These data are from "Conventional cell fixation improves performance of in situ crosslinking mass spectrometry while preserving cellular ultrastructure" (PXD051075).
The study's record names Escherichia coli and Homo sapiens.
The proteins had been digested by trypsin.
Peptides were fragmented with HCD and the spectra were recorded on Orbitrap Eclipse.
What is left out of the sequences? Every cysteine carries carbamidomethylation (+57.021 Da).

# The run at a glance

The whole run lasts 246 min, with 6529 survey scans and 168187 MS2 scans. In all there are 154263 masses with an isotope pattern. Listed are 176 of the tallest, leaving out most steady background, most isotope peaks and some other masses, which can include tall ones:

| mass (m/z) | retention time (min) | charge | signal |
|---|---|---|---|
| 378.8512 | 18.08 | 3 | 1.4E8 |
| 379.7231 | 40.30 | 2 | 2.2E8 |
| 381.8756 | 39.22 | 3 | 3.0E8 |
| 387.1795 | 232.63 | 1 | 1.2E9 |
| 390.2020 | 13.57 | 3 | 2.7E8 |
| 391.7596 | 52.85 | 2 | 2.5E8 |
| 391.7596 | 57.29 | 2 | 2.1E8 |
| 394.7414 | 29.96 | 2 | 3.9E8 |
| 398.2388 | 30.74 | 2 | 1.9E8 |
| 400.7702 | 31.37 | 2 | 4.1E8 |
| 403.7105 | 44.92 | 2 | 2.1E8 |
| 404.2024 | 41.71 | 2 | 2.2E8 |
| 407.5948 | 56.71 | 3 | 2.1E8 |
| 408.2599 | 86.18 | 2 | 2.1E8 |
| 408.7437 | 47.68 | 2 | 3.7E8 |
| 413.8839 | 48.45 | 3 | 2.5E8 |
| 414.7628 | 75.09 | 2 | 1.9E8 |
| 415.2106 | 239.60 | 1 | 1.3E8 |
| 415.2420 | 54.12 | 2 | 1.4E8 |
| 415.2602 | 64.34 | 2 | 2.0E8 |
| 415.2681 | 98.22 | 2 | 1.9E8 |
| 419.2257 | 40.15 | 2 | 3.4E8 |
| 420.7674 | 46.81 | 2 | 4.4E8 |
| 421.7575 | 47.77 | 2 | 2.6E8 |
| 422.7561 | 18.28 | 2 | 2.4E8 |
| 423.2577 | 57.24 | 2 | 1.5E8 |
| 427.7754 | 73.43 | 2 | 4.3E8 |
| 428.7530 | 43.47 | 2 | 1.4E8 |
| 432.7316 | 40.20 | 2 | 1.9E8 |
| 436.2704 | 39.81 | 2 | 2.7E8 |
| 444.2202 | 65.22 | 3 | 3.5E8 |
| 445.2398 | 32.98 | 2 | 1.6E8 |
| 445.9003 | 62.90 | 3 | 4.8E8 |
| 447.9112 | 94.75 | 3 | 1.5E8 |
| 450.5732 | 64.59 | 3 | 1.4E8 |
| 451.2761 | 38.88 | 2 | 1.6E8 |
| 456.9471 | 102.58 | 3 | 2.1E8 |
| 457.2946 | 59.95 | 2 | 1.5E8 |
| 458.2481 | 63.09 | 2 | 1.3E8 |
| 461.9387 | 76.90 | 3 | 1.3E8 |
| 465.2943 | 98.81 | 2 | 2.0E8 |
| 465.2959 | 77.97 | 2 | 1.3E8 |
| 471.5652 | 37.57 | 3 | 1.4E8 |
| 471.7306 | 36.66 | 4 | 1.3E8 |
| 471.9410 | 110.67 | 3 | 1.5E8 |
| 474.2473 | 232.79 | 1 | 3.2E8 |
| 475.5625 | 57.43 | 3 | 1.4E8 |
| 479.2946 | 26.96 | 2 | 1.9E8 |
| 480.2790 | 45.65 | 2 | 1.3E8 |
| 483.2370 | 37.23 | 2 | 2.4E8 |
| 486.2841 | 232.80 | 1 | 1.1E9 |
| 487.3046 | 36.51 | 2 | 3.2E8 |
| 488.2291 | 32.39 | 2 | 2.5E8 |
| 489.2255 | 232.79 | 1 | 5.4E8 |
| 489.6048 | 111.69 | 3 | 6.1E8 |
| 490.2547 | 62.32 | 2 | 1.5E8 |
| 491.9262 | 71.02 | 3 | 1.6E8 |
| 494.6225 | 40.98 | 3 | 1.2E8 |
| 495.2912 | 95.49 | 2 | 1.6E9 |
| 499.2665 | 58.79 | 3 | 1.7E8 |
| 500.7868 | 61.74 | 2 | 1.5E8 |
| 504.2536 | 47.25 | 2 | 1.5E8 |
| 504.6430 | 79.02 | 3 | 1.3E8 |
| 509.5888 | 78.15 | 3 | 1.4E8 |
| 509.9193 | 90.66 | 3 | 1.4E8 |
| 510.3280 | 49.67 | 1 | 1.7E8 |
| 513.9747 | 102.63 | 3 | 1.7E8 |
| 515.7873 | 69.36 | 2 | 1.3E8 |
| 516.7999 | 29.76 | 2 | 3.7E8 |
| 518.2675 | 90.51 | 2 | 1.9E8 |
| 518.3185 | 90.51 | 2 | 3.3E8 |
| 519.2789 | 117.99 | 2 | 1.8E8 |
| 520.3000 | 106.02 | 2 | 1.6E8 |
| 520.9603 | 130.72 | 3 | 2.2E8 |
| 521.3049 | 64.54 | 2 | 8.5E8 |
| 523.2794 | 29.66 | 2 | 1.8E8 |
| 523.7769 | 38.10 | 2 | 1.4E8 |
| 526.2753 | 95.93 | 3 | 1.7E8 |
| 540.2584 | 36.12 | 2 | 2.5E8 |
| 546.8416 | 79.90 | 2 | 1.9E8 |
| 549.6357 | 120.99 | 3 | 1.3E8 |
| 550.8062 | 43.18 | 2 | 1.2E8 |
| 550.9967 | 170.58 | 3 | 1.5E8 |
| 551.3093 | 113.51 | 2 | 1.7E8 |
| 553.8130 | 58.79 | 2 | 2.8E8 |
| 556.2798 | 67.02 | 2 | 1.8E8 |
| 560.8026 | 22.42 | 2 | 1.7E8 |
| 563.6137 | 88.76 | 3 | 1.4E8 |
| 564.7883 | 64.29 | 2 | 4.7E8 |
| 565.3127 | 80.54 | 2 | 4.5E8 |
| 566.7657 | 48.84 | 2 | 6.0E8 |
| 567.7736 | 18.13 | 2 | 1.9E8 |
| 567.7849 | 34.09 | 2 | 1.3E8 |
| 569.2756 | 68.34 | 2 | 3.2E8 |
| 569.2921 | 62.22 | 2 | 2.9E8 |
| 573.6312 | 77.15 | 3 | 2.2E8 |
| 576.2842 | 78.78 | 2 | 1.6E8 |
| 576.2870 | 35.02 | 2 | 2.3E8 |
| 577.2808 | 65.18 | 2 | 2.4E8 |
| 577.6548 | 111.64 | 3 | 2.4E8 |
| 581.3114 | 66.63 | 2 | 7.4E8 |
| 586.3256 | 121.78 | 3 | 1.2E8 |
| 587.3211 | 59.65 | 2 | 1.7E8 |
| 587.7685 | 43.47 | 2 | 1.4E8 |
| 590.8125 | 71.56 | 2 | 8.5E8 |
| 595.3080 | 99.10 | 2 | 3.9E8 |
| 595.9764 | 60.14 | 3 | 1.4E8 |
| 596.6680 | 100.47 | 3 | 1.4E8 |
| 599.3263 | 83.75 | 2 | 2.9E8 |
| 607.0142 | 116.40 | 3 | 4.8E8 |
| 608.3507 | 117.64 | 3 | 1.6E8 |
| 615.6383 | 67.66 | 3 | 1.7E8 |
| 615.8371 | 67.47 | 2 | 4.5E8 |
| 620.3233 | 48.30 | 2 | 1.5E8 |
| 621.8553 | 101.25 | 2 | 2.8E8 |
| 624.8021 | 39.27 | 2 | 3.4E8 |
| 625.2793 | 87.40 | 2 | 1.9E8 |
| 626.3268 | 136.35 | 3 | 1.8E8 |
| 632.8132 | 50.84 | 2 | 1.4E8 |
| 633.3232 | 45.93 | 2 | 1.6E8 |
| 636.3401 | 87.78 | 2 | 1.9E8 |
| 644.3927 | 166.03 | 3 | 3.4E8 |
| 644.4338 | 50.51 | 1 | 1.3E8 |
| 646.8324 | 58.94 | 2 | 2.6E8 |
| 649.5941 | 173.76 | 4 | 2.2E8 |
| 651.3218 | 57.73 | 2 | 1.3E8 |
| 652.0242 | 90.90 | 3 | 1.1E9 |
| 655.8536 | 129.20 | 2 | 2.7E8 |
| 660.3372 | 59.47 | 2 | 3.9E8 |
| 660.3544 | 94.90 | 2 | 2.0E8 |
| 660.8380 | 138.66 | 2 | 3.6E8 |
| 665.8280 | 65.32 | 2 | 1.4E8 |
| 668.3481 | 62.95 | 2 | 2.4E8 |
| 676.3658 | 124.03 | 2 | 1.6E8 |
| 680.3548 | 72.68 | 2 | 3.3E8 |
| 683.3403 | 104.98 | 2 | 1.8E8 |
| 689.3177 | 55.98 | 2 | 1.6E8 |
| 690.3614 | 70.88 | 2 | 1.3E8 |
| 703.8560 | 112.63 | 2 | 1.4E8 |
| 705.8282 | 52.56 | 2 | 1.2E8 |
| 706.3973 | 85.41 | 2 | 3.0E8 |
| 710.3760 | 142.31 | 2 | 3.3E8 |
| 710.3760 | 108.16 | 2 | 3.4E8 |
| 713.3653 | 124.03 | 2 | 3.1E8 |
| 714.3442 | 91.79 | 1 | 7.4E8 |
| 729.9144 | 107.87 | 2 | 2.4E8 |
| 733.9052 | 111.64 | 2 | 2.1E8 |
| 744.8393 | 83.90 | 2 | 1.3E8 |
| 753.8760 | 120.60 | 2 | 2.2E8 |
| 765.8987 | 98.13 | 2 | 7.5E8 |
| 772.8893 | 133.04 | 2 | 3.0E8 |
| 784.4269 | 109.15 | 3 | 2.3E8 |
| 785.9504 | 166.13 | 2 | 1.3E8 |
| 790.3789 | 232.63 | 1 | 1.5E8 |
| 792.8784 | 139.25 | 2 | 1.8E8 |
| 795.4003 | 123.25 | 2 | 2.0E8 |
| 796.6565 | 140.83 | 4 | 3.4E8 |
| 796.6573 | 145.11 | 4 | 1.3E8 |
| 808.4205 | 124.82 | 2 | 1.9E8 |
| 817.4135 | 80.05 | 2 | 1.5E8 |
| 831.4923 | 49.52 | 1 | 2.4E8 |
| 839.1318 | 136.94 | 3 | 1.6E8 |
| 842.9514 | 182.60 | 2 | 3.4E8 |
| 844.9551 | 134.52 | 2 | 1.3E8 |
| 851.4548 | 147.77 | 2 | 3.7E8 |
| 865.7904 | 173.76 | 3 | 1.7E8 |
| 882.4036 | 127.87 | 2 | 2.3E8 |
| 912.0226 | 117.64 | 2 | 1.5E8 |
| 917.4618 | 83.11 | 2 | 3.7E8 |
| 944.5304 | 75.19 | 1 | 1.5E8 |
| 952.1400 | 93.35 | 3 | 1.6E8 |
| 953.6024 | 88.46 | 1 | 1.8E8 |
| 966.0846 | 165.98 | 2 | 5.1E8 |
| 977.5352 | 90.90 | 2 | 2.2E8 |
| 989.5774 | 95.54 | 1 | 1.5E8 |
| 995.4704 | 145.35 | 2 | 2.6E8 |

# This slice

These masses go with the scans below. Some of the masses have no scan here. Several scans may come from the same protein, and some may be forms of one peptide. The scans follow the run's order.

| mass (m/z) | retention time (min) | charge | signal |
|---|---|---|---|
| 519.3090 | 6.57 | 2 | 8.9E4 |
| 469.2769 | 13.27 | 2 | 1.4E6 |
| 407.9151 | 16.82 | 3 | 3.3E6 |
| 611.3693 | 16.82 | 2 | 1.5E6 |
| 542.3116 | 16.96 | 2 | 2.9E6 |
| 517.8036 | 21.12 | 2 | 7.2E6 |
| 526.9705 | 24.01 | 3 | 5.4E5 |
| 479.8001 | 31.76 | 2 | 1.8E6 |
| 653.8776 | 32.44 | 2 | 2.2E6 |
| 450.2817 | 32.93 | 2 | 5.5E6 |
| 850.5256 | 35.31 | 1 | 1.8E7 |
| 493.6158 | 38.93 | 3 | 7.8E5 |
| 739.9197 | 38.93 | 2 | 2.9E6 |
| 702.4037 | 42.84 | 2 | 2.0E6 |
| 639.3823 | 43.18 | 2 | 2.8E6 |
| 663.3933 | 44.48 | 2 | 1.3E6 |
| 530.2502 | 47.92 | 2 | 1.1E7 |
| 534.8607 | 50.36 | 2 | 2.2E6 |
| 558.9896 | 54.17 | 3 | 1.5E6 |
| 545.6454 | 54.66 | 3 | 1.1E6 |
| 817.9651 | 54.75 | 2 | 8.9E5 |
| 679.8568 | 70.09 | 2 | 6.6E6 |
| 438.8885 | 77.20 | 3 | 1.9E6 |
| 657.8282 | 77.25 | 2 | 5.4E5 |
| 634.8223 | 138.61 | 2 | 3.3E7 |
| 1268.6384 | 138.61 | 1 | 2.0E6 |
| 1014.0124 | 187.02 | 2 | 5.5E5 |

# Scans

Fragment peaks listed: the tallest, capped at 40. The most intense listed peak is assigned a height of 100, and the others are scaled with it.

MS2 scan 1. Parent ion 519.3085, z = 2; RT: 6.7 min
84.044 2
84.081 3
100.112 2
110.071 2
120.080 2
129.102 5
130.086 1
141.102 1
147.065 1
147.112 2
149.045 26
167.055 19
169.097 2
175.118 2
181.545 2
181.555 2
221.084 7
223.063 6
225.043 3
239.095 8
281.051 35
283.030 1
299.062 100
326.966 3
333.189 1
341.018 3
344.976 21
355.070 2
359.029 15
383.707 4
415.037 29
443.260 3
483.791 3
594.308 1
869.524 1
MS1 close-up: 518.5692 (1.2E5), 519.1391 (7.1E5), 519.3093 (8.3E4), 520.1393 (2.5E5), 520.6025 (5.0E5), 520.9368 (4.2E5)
Candidate peptides:
  APAQKVPAQK | 0.90
Peak labels:
- immonium Q-NH3, 84.04
- immonium K-NH3, 84.08
- y(1)-H2O, 129.10
- y(1)-NH3, 130.09
- a(2), 141.10
- y(1), 147.11
- b(2), 169.10
- y(4), 443.26
- y(9)++, 483.79
- y(8), 869.52

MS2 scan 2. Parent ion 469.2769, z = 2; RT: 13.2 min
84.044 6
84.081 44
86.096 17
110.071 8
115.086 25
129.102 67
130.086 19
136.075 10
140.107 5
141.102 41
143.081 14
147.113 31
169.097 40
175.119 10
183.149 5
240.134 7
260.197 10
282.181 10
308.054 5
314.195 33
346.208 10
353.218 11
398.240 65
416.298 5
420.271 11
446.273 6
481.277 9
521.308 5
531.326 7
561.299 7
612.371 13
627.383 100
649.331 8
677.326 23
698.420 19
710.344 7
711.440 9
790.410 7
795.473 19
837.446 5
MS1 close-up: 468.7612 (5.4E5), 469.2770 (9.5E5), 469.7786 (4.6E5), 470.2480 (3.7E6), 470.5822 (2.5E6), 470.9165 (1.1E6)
Candidate peptides:
  AAPAPK[Propionyl]AQK | 0.90
Peak labels:
- immonium Q-NH3, 84.04
- immonium K-NH3, 84.08
- a(2), 115.09
- y(1)-H2O, 129.10
- y(1)-NH3, 130.09
- int. AP-CO, 141.10
- b(2), 143.08
- y(1), 147.11
- int. AP, 169.10
- b(3), 240.13
- int. PK[Propionyl], 282.18
- y(5)++, 314.20
- y(3), 346.21
- int. APK[Propionyl], 353.22
- y(7)++, 398.24
- int. PK[Propionyl]AQ, 481.28
- int. PAPK[Propionyl]A, 521.31
- y(5), 627.38
- y(6), 698.42
- y(7), 795.47

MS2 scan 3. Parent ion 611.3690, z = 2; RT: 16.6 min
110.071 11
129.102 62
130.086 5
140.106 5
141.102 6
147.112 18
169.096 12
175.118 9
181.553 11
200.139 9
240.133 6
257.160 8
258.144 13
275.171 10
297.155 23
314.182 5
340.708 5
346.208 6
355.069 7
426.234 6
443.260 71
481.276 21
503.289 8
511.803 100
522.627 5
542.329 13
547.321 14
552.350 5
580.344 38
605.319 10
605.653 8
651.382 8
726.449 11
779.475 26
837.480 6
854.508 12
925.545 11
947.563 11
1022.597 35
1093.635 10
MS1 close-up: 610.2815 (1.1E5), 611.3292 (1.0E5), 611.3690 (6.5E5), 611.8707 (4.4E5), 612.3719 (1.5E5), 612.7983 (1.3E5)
Candidate peptides:
  KAPAQK[Propionyl]VPAQK | 0.90
Peak labels:
- y(1)-H2O, 129.10
- y(1)-NH3, 130.09
- int. AP-CO, 141.10
- y(1), 147.11
- int. AP, 169.10
- b(2), 200.14
- b(5)-NH3++, 240.13
- y(2)-H2O, 257.16
- y(2)-NH3, 258.14
- y(2), 275.17
- int. PAQ, 297.16
- b(6)++, 340.71
- y(3), 346.21
- y(4)-NH3, 426.23
- y(4), 443.26
- int. PAQK[Propionyl], 481.28
- y(9)-NH3++, 503.29
- y(9)++, 511.80
- y(5), 542.33
- y(10)++, 547.32
- int. PAQK[Propionyl]V, 580.34
- y(6), 726.45
- b(7), 779.48
- y(7)-NH3, 837.48
- y(7), 854.51
- y(8), 925.55
- b(9), 947.56
- y(9), 1022.60
- y(10), 1093.64

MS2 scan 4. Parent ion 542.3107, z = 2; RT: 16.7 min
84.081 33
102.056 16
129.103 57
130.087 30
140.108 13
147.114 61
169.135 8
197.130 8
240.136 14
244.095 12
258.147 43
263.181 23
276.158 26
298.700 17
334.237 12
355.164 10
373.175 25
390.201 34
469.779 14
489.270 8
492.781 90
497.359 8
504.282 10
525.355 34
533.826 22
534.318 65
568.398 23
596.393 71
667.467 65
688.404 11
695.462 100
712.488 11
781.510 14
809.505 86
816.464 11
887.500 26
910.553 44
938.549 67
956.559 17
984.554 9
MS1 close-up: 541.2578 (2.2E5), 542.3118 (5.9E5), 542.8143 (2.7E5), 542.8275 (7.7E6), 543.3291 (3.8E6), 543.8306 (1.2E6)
Candidate peptides:
  VPAQK[Propionyl]ATGQK | 0.70
Peak labels:
- immonium K-NH3, 84.08
- y(1)-H2O, 129.10
- y(1)-NH3, 130.09
- y(1), 147.11
- a(2), 169.14
- b(2), 197.13
- y(2)-NH3, 258.15
- y(9)++, 492.78
- y(5), 504.28
- y(6), 688.40
- y(7), 816.46
- y(8), 887.50
- y(9), 984.55

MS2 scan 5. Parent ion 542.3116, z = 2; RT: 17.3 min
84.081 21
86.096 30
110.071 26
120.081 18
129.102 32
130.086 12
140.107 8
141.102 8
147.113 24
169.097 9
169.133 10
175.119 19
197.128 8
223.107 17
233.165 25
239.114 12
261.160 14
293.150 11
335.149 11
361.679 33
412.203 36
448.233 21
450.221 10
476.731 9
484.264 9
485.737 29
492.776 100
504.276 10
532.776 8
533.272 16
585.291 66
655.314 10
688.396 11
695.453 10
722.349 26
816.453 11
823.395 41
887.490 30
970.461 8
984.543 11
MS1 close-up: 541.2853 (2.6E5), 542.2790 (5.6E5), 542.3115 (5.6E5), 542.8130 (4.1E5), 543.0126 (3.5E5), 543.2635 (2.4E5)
Candidate peptides:
  VPAQK[Propionyl]ATGQK | 0.90
Peak labels:
- immonium K-NH3, 84.08
- y(1)-H2O, 129.10
- y(1)-NH3, 130.09
- y(1), 147.11
- a(2), 169.13
- b(2), 197.13
- y(9)-NH3++, 484.26
- y(9)++, 492.78
- y(5), 504.28
- y(6), 688.40
- y(7), 816.45
- y(8), 887.49
- y(9), 984.54

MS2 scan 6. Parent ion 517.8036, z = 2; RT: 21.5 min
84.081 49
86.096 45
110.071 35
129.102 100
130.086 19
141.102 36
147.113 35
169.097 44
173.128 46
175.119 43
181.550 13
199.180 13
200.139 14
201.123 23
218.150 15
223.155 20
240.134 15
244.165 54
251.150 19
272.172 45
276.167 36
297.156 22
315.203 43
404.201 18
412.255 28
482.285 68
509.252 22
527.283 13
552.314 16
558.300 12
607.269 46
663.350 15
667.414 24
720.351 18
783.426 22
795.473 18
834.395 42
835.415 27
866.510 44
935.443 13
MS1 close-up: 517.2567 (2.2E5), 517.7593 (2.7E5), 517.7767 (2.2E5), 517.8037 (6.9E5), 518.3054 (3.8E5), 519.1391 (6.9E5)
Candidate peptides:
  APAQK[Propionyl]APAPK | 0.90
Peak labels:
- immonium K-NH3, 84.08
- y(1)-H2O, 129.10
- y(1)-NH3, 130.09
- a(2), 141.10
- y(1), 147.11
- b(2), 169.10
- b(3), 240.13
- y(2), 244.17
- int. PAQ, 297.16
- y(3), 315.20
- y(4), 412.26
- y(9)++, 482.29
- b(5), 552.31
- y(6), 667.41
- y(7), 795.47
- y(8), 866.51

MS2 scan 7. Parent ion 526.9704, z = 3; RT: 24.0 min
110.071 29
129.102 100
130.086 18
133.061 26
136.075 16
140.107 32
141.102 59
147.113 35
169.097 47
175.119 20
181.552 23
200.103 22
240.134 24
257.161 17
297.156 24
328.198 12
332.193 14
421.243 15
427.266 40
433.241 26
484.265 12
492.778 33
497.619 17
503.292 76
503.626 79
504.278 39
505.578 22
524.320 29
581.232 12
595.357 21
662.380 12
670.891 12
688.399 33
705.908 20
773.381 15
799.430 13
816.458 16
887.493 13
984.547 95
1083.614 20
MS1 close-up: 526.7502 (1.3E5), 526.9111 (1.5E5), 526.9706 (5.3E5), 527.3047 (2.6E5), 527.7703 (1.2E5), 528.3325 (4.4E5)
Against scan 5, the neutral mass is about 495.28 Da heavier. Shared peaks include scan 5's y(1), y(5), y(6), y(7), y(8), y(9) and y(9)++.
Candidate peptides:
  APAQKVPAQK[Propionyl]ATGQK | 0.90
Peak labels:
- y(1)-H2O, 129.10
- y(1)-NH3, 130.09
- a(2), 141.10
- y(1), 147.11
- b(2), 169.10
- int. AQ, 200.10
- b(3), 240.13
- y(2)-H2O, 257.16
- int. PAQ, 297.16
- int. AQK, 328.20
- y(3), 332.19
- int. AQKV, 427.27
- y(4), 433.24
- y(9)-NH3++, 484.27
- y(9)++, 492.78
- y(14)+++, 503.29
- y(14)+++ isotope, 503.63
- y(5), 504.28
- int. PAQKV, 524.32
- b(6), 595.36
- y(6), 688.40
- y(13)++, 705.91
- y(7)-NH3, 799.43
- y(7), 816.46
- y(8), 887.49
- y(9), 984.55
- y(10), 1083.61

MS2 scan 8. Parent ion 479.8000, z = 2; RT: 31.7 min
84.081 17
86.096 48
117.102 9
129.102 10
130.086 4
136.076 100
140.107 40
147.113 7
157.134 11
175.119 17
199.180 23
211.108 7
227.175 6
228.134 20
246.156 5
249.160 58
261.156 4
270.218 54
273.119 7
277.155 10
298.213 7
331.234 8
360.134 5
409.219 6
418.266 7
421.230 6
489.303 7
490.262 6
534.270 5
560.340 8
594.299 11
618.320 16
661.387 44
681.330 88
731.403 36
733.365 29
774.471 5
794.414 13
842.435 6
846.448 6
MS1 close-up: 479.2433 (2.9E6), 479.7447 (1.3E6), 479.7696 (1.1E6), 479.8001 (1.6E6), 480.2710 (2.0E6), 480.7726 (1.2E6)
Candidate peptides:
  K[Propionyl]ITAASK[Propionyl]K | 0.85
Peak labels:
- immonium K-NH3, 84.08
- immonium L/I, 86.10
- y(1)-H2O, 129.10
- y(1)-NH3, 130.09
- y(1), 147.11
- a(1), 157.13
- a(2), 270.22
- b(2), 298.21
- y(2), 331.23
- y(3), 418.27
- y(4), 489.30
- y(5), 560.34
- y(6), 661.39
- y(7), 774.47

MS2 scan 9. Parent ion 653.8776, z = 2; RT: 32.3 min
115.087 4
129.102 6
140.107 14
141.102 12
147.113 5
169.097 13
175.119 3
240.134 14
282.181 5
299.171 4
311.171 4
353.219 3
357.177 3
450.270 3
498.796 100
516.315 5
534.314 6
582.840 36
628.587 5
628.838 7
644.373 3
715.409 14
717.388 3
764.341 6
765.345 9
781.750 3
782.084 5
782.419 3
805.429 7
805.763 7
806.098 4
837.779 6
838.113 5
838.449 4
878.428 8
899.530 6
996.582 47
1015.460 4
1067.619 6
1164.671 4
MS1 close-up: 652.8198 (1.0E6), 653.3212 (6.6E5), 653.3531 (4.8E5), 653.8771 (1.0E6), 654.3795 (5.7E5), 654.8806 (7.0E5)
Against scan 2, the neutral mass is about 369.20 Da heavier. The peaks in common include scan 2's b(3) and y(1). Shifted by that mass, divided by the ion's charge: that scan's y(3) to 715.41 (y(6) here), y(5) to 996.58 (y(8) here), y(5)++ to 498.80 (y(8)++ here), y(6) to 1067.62 (y(9) here), y(7) to 1164.67 (y(10) here).
Candidate peptides:
  AAPAPK[Propionyl]AQK[Propionyl]GQK | 0.90
Peak labels:
- a(2), 115.09
- y(1)-H2O, 129.10
- int. AP-CO, 141.10
- y(1), 147.11
- int. AP, 169.10
- b(3), 240.13
- int. PK[Propionyl], 282.18
- b(4), 311.17
- int. APK[Propionyl], 353.22
- y(7)++, 450.27
- y(8)++, 498.80
- y(4), 516.32
- y(9)++, 534.31
- y(10)++, 582.84
- y(5), 644.37
- y(6), 715.41
- y(7), 899.53
- y(8), 996.58
- y(9), 1067.62
- y(10), 1164.67

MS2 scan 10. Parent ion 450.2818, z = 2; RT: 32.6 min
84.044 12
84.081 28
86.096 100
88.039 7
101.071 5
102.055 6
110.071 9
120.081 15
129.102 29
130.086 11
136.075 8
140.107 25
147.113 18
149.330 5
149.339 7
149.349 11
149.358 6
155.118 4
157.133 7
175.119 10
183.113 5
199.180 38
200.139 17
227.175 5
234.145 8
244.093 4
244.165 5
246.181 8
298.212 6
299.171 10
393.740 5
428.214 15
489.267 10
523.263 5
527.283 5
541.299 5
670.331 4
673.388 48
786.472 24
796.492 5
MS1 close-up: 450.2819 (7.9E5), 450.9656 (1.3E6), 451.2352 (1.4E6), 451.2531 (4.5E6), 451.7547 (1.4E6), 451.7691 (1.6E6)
Candidate peptides:
  IIK[Propionyl]NEVK | 0.90
Peak labels:
- immonium E-H2O, 84.04
- immonium K-NH3, 84.08
- immonium L/I, 86.10
- immonium E, 102.06
- y(1)-H2O, 129.10
- y(1)-NH3, 130.09
- y(1), 147.11
- a(2), 199.18
- b(2), 227.18
- int. NE, 244.09
- y(2), 246.18
- int. IK[Propionyl], 298.21
- int. K[Propionyl]N, 299.17
- y(6)++, 393.74
- int. K[Propionyl]NE, 428.21
- y(4), 489.27
- int. K[Propionyl]NEV, 527.28
- int. IK[Propionyl]NE, 541.30
- y(5), 673.39
- y(6), 786.47

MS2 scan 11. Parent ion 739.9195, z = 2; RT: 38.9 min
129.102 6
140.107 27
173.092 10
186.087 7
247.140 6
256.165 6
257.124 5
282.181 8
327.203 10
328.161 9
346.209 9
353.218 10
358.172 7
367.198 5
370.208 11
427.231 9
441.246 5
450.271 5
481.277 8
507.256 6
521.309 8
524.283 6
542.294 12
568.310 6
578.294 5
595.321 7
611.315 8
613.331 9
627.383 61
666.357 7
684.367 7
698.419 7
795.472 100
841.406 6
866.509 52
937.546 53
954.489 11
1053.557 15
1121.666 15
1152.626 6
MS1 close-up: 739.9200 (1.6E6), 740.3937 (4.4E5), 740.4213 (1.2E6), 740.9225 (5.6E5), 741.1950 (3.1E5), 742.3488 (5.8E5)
Relative to scan 2, this peptide measures about 541.29 Da heavier. The peaks in common include scan 2's y(3), y(5), y(6) and y(7). Moved by the same mass: that scan's b(2) to 684.37 (b(7) here).
Candidate peptides:
  ATGQK[Propionyl]AAPAPK[Propionyl]AQK | 0.90
Peak labels:
- y(1)-H2O, 129.10
- b(2), 173.09
- int. GQ, 186.09
- int. K[Propionyl]A, 256.17
- int. PK[Propionyl], 282.18
- int. K[Propionyl]AA, 327.20
- y(3), 346.21
- int. APK[Propionyl], 353.22
- b(4), 358.17
- int. GQK[Propionyl], 370.21
- int. GQK[Propionyl]A, 441.25
- int. PAPK[Propionyl], 450.27
- int. PK[Propionyl]AQ, 481.28
- int. PAPK[Propionyl]A, 521.31
- b(5)-H2O, 524.28
- b(5), 542.29
- b(6)-H2O, 595.32
- b(6), 613.33
- y(5), 627.38
- b(7)-H2O, 666.36
- b(7), 684.37
- y(6), 698.42
- y(7), 795.47
- y(8), 866.51
- y(9), 937.55
- y(10), 1121.67

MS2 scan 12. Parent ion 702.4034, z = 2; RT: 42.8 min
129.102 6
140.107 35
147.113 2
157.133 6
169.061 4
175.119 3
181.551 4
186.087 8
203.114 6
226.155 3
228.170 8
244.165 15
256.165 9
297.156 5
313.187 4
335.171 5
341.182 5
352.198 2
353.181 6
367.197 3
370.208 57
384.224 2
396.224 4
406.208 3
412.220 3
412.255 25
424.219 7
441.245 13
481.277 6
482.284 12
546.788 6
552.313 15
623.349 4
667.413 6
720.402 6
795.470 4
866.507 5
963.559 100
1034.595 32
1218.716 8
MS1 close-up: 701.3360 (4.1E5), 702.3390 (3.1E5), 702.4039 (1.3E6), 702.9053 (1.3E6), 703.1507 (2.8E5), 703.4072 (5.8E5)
Compared with scan 6, this peptide measures about 369.20 Da heavier. The peaks in common include scan 6's y(1), y(2), y(4), y(6), y(7), y(8) and y(9)++.
Candidate peptides:
  GQK[Propionyl]APAQK[Propionyl]APAPK | 0.90
Peak labels:
- y(1)-H2O, 129.10
- y(1), 147.11
- b(2)-NH3, 169.06
- b(2), 186.09
- y(2)-H2O, 226.16
- int. K[Propionyl]A-CO, 228.17
- y(2), 244.17
- int. K[Propionyl]A, 256.17
- int. PAQ, 297.16
- int. QK[Propionyl], 313.19
- b(3)-H2O, 352.20
- b(3)-NH3, 353.18
- b(3), 370.21
- int. QK[Propionyl]A, 384.22
- y(4), 412.26
- b(4)-NH3, 424.22
- b(4), 441.25
- int. QK[Propionyl]AP, 481.28
- y(9)++, 482.28
- int. PAQK[Propionyl]A, 552.31
- y(6), 667.41
- y(7), 795.47
- y(8), 866.51
- y(9), 963.56
- y(10), 1034.60
- y(11), 1218.72

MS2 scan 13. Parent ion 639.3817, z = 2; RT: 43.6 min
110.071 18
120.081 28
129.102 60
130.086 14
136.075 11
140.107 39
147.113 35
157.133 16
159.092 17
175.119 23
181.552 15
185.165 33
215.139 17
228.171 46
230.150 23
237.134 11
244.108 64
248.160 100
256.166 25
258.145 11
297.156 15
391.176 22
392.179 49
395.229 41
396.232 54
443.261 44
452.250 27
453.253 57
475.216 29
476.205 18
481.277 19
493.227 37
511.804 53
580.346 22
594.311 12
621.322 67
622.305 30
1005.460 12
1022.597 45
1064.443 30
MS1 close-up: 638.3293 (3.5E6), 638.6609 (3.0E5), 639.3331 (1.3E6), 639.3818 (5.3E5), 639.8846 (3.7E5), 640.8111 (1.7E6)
Candidate peptides:
  K[Propionyl]APAQK[Propionyl]VPAQK | 0.40
Peak labels:
- y(1)-H2O, 129.10
- y(1)-NH3, 130.09
- y(1), 147.11
- a(1), 157.13
- a(2), 228.17
- b(2), 256.17
- y(2)-NH3, 258.15
- int. PAQ, 297.16
- y(4), 443.26
- int. PAQK[Propionyl], 481.28
- y(9)++, 511.80
- int. PAQK[Propionyl]V, 580.35
- y(9), 1022.60

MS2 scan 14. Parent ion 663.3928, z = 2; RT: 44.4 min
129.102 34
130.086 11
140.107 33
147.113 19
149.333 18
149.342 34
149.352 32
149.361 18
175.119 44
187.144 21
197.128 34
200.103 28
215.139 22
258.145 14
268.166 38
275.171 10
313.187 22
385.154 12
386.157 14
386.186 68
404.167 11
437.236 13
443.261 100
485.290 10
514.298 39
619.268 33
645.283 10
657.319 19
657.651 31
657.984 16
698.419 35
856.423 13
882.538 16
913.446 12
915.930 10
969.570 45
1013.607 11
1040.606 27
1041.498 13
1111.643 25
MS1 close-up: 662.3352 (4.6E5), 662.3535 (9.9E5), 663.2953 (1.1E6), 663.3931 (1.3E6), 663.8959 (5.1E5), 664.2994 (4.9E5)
Candidate peptides:
  ITAASK[Propionyl]K[Propionyl]APAQK | 0.90
Peak labels:
- y(1)-H2O, 129.10
- y(1)-NH3, 130.09
- y(1), 147.11
- a(2), 187.14
- b(2)-H2O, 197.13
- int. AQ, 200.10
- b(2), 215.14
- y(2)-NH3, 258.15
- b(3)-H2O, 268.17
- y(2), 275.17
- y(4), 443.26
- y(8)++, 485.29
- y(5), 514.30
- y(6), 698.42
- y(7), 882.54
- y(8), 969.57
- y(9), 1040.61
- y(10), 1111.64

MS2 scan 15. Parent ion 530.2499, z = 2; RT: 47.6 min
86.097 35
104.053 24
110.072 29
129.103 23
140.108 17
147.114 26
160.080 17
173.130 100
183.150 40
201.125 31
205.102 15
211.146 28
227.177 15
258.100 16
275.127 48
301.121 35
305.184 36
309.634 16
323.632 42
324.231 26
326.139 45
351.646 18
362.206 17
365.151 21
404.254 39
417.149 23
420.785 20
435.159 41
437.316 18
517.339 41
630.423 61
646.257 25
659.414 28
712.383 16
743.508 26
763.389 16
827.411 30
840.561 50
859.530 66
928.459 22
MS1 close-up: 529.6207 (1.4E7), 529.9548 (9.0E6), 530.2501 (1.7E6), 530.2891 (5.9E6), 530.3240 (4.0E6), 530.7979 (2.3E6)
Candidate peptides:
  MTDFDRFK | 0.90
Peak labels:
- immonium M, 104.05
- y(1)-H2O, 129.10
- y(1), 147.11
- a(2), 205.10
- y(5), 712.38
- y(6), 827.41
- y(7), 928.46

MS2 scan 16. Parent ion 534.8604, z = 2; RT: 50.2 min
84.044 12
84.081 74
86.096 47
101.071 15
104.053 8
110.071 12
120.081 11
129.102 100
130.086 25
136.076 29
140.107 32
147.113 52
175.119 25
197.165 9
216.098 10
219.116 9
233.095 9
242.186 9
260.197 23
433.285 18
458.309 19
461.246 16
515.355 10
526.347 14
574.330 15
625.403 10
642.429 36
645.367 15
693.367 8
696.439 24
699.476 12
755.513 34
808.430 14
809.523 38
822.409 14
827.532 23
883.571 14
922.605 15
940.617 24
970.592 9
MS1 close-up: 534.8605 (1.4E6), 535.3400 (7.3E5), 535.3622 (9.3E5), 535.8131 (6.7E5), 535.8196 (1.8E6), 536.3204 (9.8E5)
Candidate peptides:
  KLQK[Propionyl]AALLK | 0.90
Peak labels:
- immonium Q-NH3, 84.04
- immonium K-NH3, 84.08
- immonium L/I, 86.10
- immonium Q, 101.07
- y(1)-H2O, 129.10
- y(1)-NH3, 130.09
- y(1), 147.11
- b(2), 242.19
- y(2), 260.20
- y(5), 515.36
- precursor-NH3++, 526.35
- b(5), 625.40
- b(6), 696.44
- y(6), 699.48
- b(7), 809.52
- y(7), 827.53
- b(8), 922.61
- y(8), 940.62

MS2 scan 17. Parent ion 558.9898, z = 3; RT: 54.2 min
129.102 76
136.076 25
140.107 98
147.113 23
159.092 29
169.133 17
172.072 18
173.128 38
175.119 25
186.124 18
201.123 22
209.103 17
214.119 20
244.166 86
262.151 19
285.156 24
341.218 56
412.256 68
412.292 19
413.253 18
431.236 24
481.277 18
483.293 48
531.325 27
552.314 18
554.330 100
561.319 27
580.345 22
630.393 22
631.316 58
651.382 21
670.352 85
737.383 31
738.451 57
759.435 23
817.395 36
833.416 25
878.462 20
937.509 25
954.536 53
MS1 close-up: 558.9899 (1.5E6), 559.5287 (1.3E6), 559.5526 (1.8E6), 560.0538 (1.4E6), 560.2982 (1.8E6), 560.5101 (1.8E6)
Candidate peptides:
  VPAQK[Propionyl]ATGQK[Propionyl]AAPAPK | 0.75
Peak labels:
- y(1)-H2O, 129.10
- y(1), 147.11
- a(2), 169.13
- y(2), 244.17
- y(4), 412.26
- int. PAQK[Propionyl], 481.28
- y(5), 483.29
- b(10)-H2O++, 552.31
- y(6), 554.33
- b(10)++, 561.32
- b(5), 580.35
- b(6), 651.38
- y(7), 738.45
- b(9), 937.51

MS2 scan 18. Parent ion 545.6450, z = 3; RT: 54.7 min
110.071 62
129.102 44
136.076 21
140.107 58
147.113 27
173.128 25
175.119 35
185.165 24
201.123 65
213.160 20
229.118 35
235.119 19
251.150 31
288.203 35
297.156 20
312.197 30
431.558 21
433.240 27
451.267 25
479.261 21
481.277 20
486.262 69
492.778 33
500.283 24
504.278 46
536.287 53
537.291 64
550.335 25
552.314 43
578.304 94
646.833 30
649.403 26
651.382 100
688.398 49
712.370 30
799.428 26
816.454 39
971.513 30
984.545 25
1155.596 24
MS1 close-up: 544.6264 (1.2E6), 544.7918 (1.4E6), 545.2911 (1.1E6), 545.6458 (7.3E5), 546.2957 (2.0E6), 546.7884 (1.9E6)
Compared with scan 7, the neutral mass is about 56.02 Da heavier. Shared peaks include that scan's y(1), y(4), y(5), y(6), y(7), y(9) and y(9)++. Moved by the same mass: scan 7's b(6) to 651.38.
Candidate peptides:
  APAQK[Propionyl]VPAQK[Propionyl]ATGQK | 0.90
Peak labels:
- y(1)-H2O, 129.10
- y(1), 147.11
- int. PAQ, 297.16
- y(4), 433.24
- int. PAQK[Propionyl], 481.28
- y(5)-H2O, 486.26
- y(9)++, 492.78
- y(5), 504.28
- b(5), 552.31
- b(6), 651.38
- y(6), 688.40
- y(7)-NH3, 799.43
- y(7), 816.45
- y(9), 984.55

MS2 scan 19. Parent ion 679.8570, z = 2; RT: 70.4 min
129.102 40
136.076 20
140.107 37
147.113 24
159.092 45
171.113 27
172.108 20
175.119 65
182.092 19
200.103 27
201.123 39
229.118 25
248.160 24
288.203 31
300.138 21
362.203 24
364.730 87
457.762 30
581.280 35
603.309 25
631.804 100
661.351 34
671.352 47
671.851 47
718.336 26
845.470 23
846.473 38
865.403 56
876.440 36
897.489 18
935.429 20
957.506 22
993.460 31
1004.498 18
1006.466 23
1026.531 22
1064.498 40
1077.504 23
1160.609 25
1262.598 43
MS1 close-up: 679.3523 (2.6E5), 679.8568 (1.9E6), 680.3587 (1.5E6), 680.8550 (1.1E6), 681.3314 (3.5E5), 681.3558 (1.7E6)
Candidate peptides:
  QAWQK[Propionyl]ADINTK | 0.90
Peak labels:
- y(1)-H2O, 129.10
- y(1), 147.11
- immonium W, 159.09
- a(2), 172.11
- b(2)-H2O, 182.09
- b(2), 200.10
- y(2), 248.16
- y(3), 362.20
- y(6), 661.35
- y(7), 845.47

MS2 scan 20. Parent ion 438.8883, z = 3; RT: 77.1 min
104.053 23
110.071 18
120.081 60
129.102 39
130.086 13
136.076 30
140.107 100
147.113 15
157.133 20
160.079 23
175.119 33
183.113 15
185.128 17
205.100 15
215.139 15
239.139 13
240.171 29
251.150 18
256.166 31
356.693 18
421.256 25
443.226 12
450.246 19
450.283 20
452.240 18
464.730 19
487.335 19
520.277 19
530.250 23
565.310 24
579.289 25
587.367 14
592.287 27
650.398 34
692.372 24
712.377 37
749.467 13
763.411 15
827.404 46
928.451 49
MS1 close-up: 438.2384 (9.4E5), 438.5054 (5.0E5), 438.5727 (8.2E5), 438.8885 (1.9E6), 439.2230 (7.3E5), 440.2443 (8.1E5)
Against scan 15, this peptide measures about 255.16 Da heavier. The peaks in common include scan 15's y(1), y(5), y(6) and y(7).
Candidate peptides:
  AK[Propionyl]MTDFDRFK | 0.90
Peak labels:
- immonium M, 104.05
- immonium F, 120.08
- y(1)-H2O, 129.10
- y(1)-NH3, 130.09
- y(1), 147.11
- b(2)-NH3, 239.14
- b(2), 256.17
- y(5)++, 356.69
- y(3), 450.28
- y(7)++, 464.73
- y(8)++, 530.25
- y(4), 565.31
- y(5), 712.38
- y(6), 827.40
- y(7), 928.45

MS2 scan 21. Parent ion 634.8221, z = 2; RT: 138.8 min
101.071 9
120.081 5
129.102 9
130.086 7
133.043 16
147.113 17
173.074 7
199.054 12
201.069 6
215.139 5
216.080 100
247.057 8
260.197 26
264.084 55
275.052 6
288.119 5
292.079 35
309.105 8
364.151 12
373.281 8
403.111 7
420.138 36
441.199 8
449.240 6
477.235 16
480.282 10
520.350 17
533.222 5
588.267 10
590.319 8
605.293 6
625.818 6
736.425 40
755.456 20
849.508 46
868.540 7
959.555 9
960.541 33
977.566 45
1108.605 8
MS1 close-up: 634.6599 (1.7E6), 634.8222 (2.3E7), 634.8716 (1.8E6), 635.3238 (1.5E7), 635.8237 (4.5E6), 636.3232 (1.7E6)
Candidate peptides:
  CMQLTDFILK | 0.99
Peak labels:
- immonium Q, 101.07
- immonium F, 120.08
- y(1)-H2O, 129.10
- y(1)-NH3, 130.09
- a(1), 133.04
- y(1), 147.11
- int. LT, 215.14
- y(2), 260.20
- a(2), 264.08
- b(2), 292.08
- int. TDF, 364.15
- y(3), 373.28
- b(3)-NH3, 403.11
- b(3), 420.14
- int. LTDF, 477.24
- y(8)-H2O++, 480.28
- y(4), 520.35
- b(4), 533.22
- precursor-H2O++, 625.82
- y(6), 736.43
- y(7), 849.51
- y(8)-H2O, 959.56
- y(8)-NH3, 960.54
- y(8), 977.57
- y(9), 1108.61

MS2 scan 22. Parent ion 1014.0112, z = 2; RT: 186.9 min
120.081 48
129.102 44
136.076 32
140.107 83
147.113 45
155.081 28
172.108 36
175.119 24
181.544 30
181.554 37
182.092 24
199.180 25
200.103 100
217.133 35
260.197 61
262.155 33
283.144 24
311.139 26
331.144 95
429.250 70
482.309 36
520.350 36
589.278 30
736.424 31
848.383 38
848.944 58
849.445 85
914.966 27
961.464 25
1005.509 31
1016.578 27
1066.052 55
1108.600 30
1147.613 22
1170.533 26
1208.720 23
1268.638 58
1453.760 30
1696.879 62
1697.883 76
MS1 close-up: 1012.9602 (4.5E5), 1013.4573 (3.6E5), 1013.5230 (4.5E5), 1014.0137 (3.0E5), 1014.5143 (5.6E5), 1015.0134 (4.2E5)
Against scan 21, the neutral mass is about 758.38 Da heavier. Shared peaks include scan 21's y(1), y(2), y(4), y(6) and y(9).
Candidate peptides:
  QAMPFK[Propionyl]CMQLTDFILK | 0.75
Peak labels:
- immonium F, 120.08
- y(1)-H2O, 129.10
- y(1), 147.11
- a(2), 172.11
- b(2)-H2O, 182.09
- b(2), 200.10
- y(2), 260.20
- b(3), 331.14
- int. PFK[Propionyl], 429.25
- y(4), 520.35
- int. PFK[Propionyl]C, 589.28
- y(6), 736.42
- int. PFK[Propionyl]CMQ, 848.38
- y(13)++, 848.94
- y(13)++ isotope, 849.45
- y(9), 1108.60
- y(10), 1268.64
- y(13), 1696.88
- y(13) isotope, 1697.88

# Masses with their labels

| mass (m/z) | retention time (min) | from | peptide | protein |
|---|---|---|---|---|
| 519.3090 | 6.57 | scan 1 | APAQKVPAQK | RPL14 |
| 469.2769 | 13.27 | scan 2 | AAPAPK[Propionyl]AQK | RPL14 |
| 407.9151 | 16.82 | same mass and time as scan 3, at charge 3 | KAPAQK[Propionyl]VPAQK | RPL14 |
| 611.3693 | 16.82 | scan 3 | KAPAQK[Propionyl]VPAQK | RPL14 |
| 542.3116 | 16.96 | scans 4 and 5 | VPAQK[Propionyl]ATGQK | RPL14 |
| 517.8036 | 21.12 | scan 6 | APAQK[Propionyl]APAPK | RPL14 |
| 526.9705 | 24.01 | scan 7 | APAQKVPAQK[Propionyl]ATGQK | RPL14 |
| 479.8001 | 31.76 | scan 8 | K[Propionyl]ITAASK[Propionyl]K | RPL14 |
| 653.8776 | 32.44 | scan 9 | AAPAPK[Propionyl]AQK[Propionyl]GQK | RPL14 |
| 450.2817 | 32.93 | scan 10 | IIK[Propionyl]NEVK | RPL14 |
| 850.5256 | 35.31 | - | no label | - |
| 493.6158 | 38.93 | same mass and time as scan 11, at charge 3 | ATGQK[Propionyl]AAPAPK[Propionyl]AQK | RPL14 |
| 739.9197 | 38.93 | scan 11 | ATGQK[Propionyl]AAPAPK[Propionyl]AQK | RPL14 |
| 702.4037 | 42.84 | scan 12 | GQK[Propionyl]APAQK[Propionyl]APAPK | RPL14 |
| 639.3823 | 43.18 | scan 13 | K[Propionyl]APAQK[Propionyl]VPAQK (only a guess) | RPL14, if the peptide is right |
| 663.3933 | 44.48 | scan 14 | ITAASK[Propionyl]K[Propionyl]APAQK | RPL14 |
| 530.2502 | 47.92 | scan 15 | MTDFDRFK | RPL14 |
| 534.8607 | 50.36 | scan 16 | KLQK[Propionyl]AALLK | RPL14 |
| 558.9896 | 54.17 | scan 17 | VPAQK[Propionyl]ATGQK[Propionyl]AAPAPK (uncertain) | RPL14, if the peptide is right |
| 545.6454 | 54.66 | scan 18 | APAQK[Propionyl]VPAQK[Propionyl]ATGQK | RPL14 |
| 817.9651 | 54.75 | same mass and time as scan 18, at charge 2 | APAQK[Propionyl]VPAQK[Propionyl]ATGQK | RPL14 |
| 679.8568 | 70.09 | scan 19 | QAWQK[Propionyl]ADINTK | RPL14 |
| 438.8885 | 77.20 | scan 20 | AK[Propionyl]MTDFDRFK | RPL14 |
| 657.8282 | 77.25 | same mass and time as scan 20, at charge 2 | AK[Propionyl]MTDFDRFK | RPL14 |
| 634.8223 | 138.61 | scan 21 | CMQLTDFILK | RPL14 |
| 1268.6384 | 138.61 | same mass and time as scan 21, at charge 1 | CMQLTDFILK | RPL14 |
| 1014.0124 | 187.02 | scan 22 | QAMPFK[Propionyl]CMQLTDFILK (uncertain) | RPL14, if the peptide is right |

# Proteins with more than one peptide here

- Scans 1, 2, 3, 5, 6, 7, 8, 9, 10, 11, 12, 14, 15, 16, 18, 19, 20 and 21: 17 peptides of Large ribosomal subunit protein eL14 (RPL14, P50914). These scans cover residues 54-63, 75-85, 102-111, 122-137 and 165-209 of its 215 residues. Scans 4, 13, 17 and 22 may belong here too.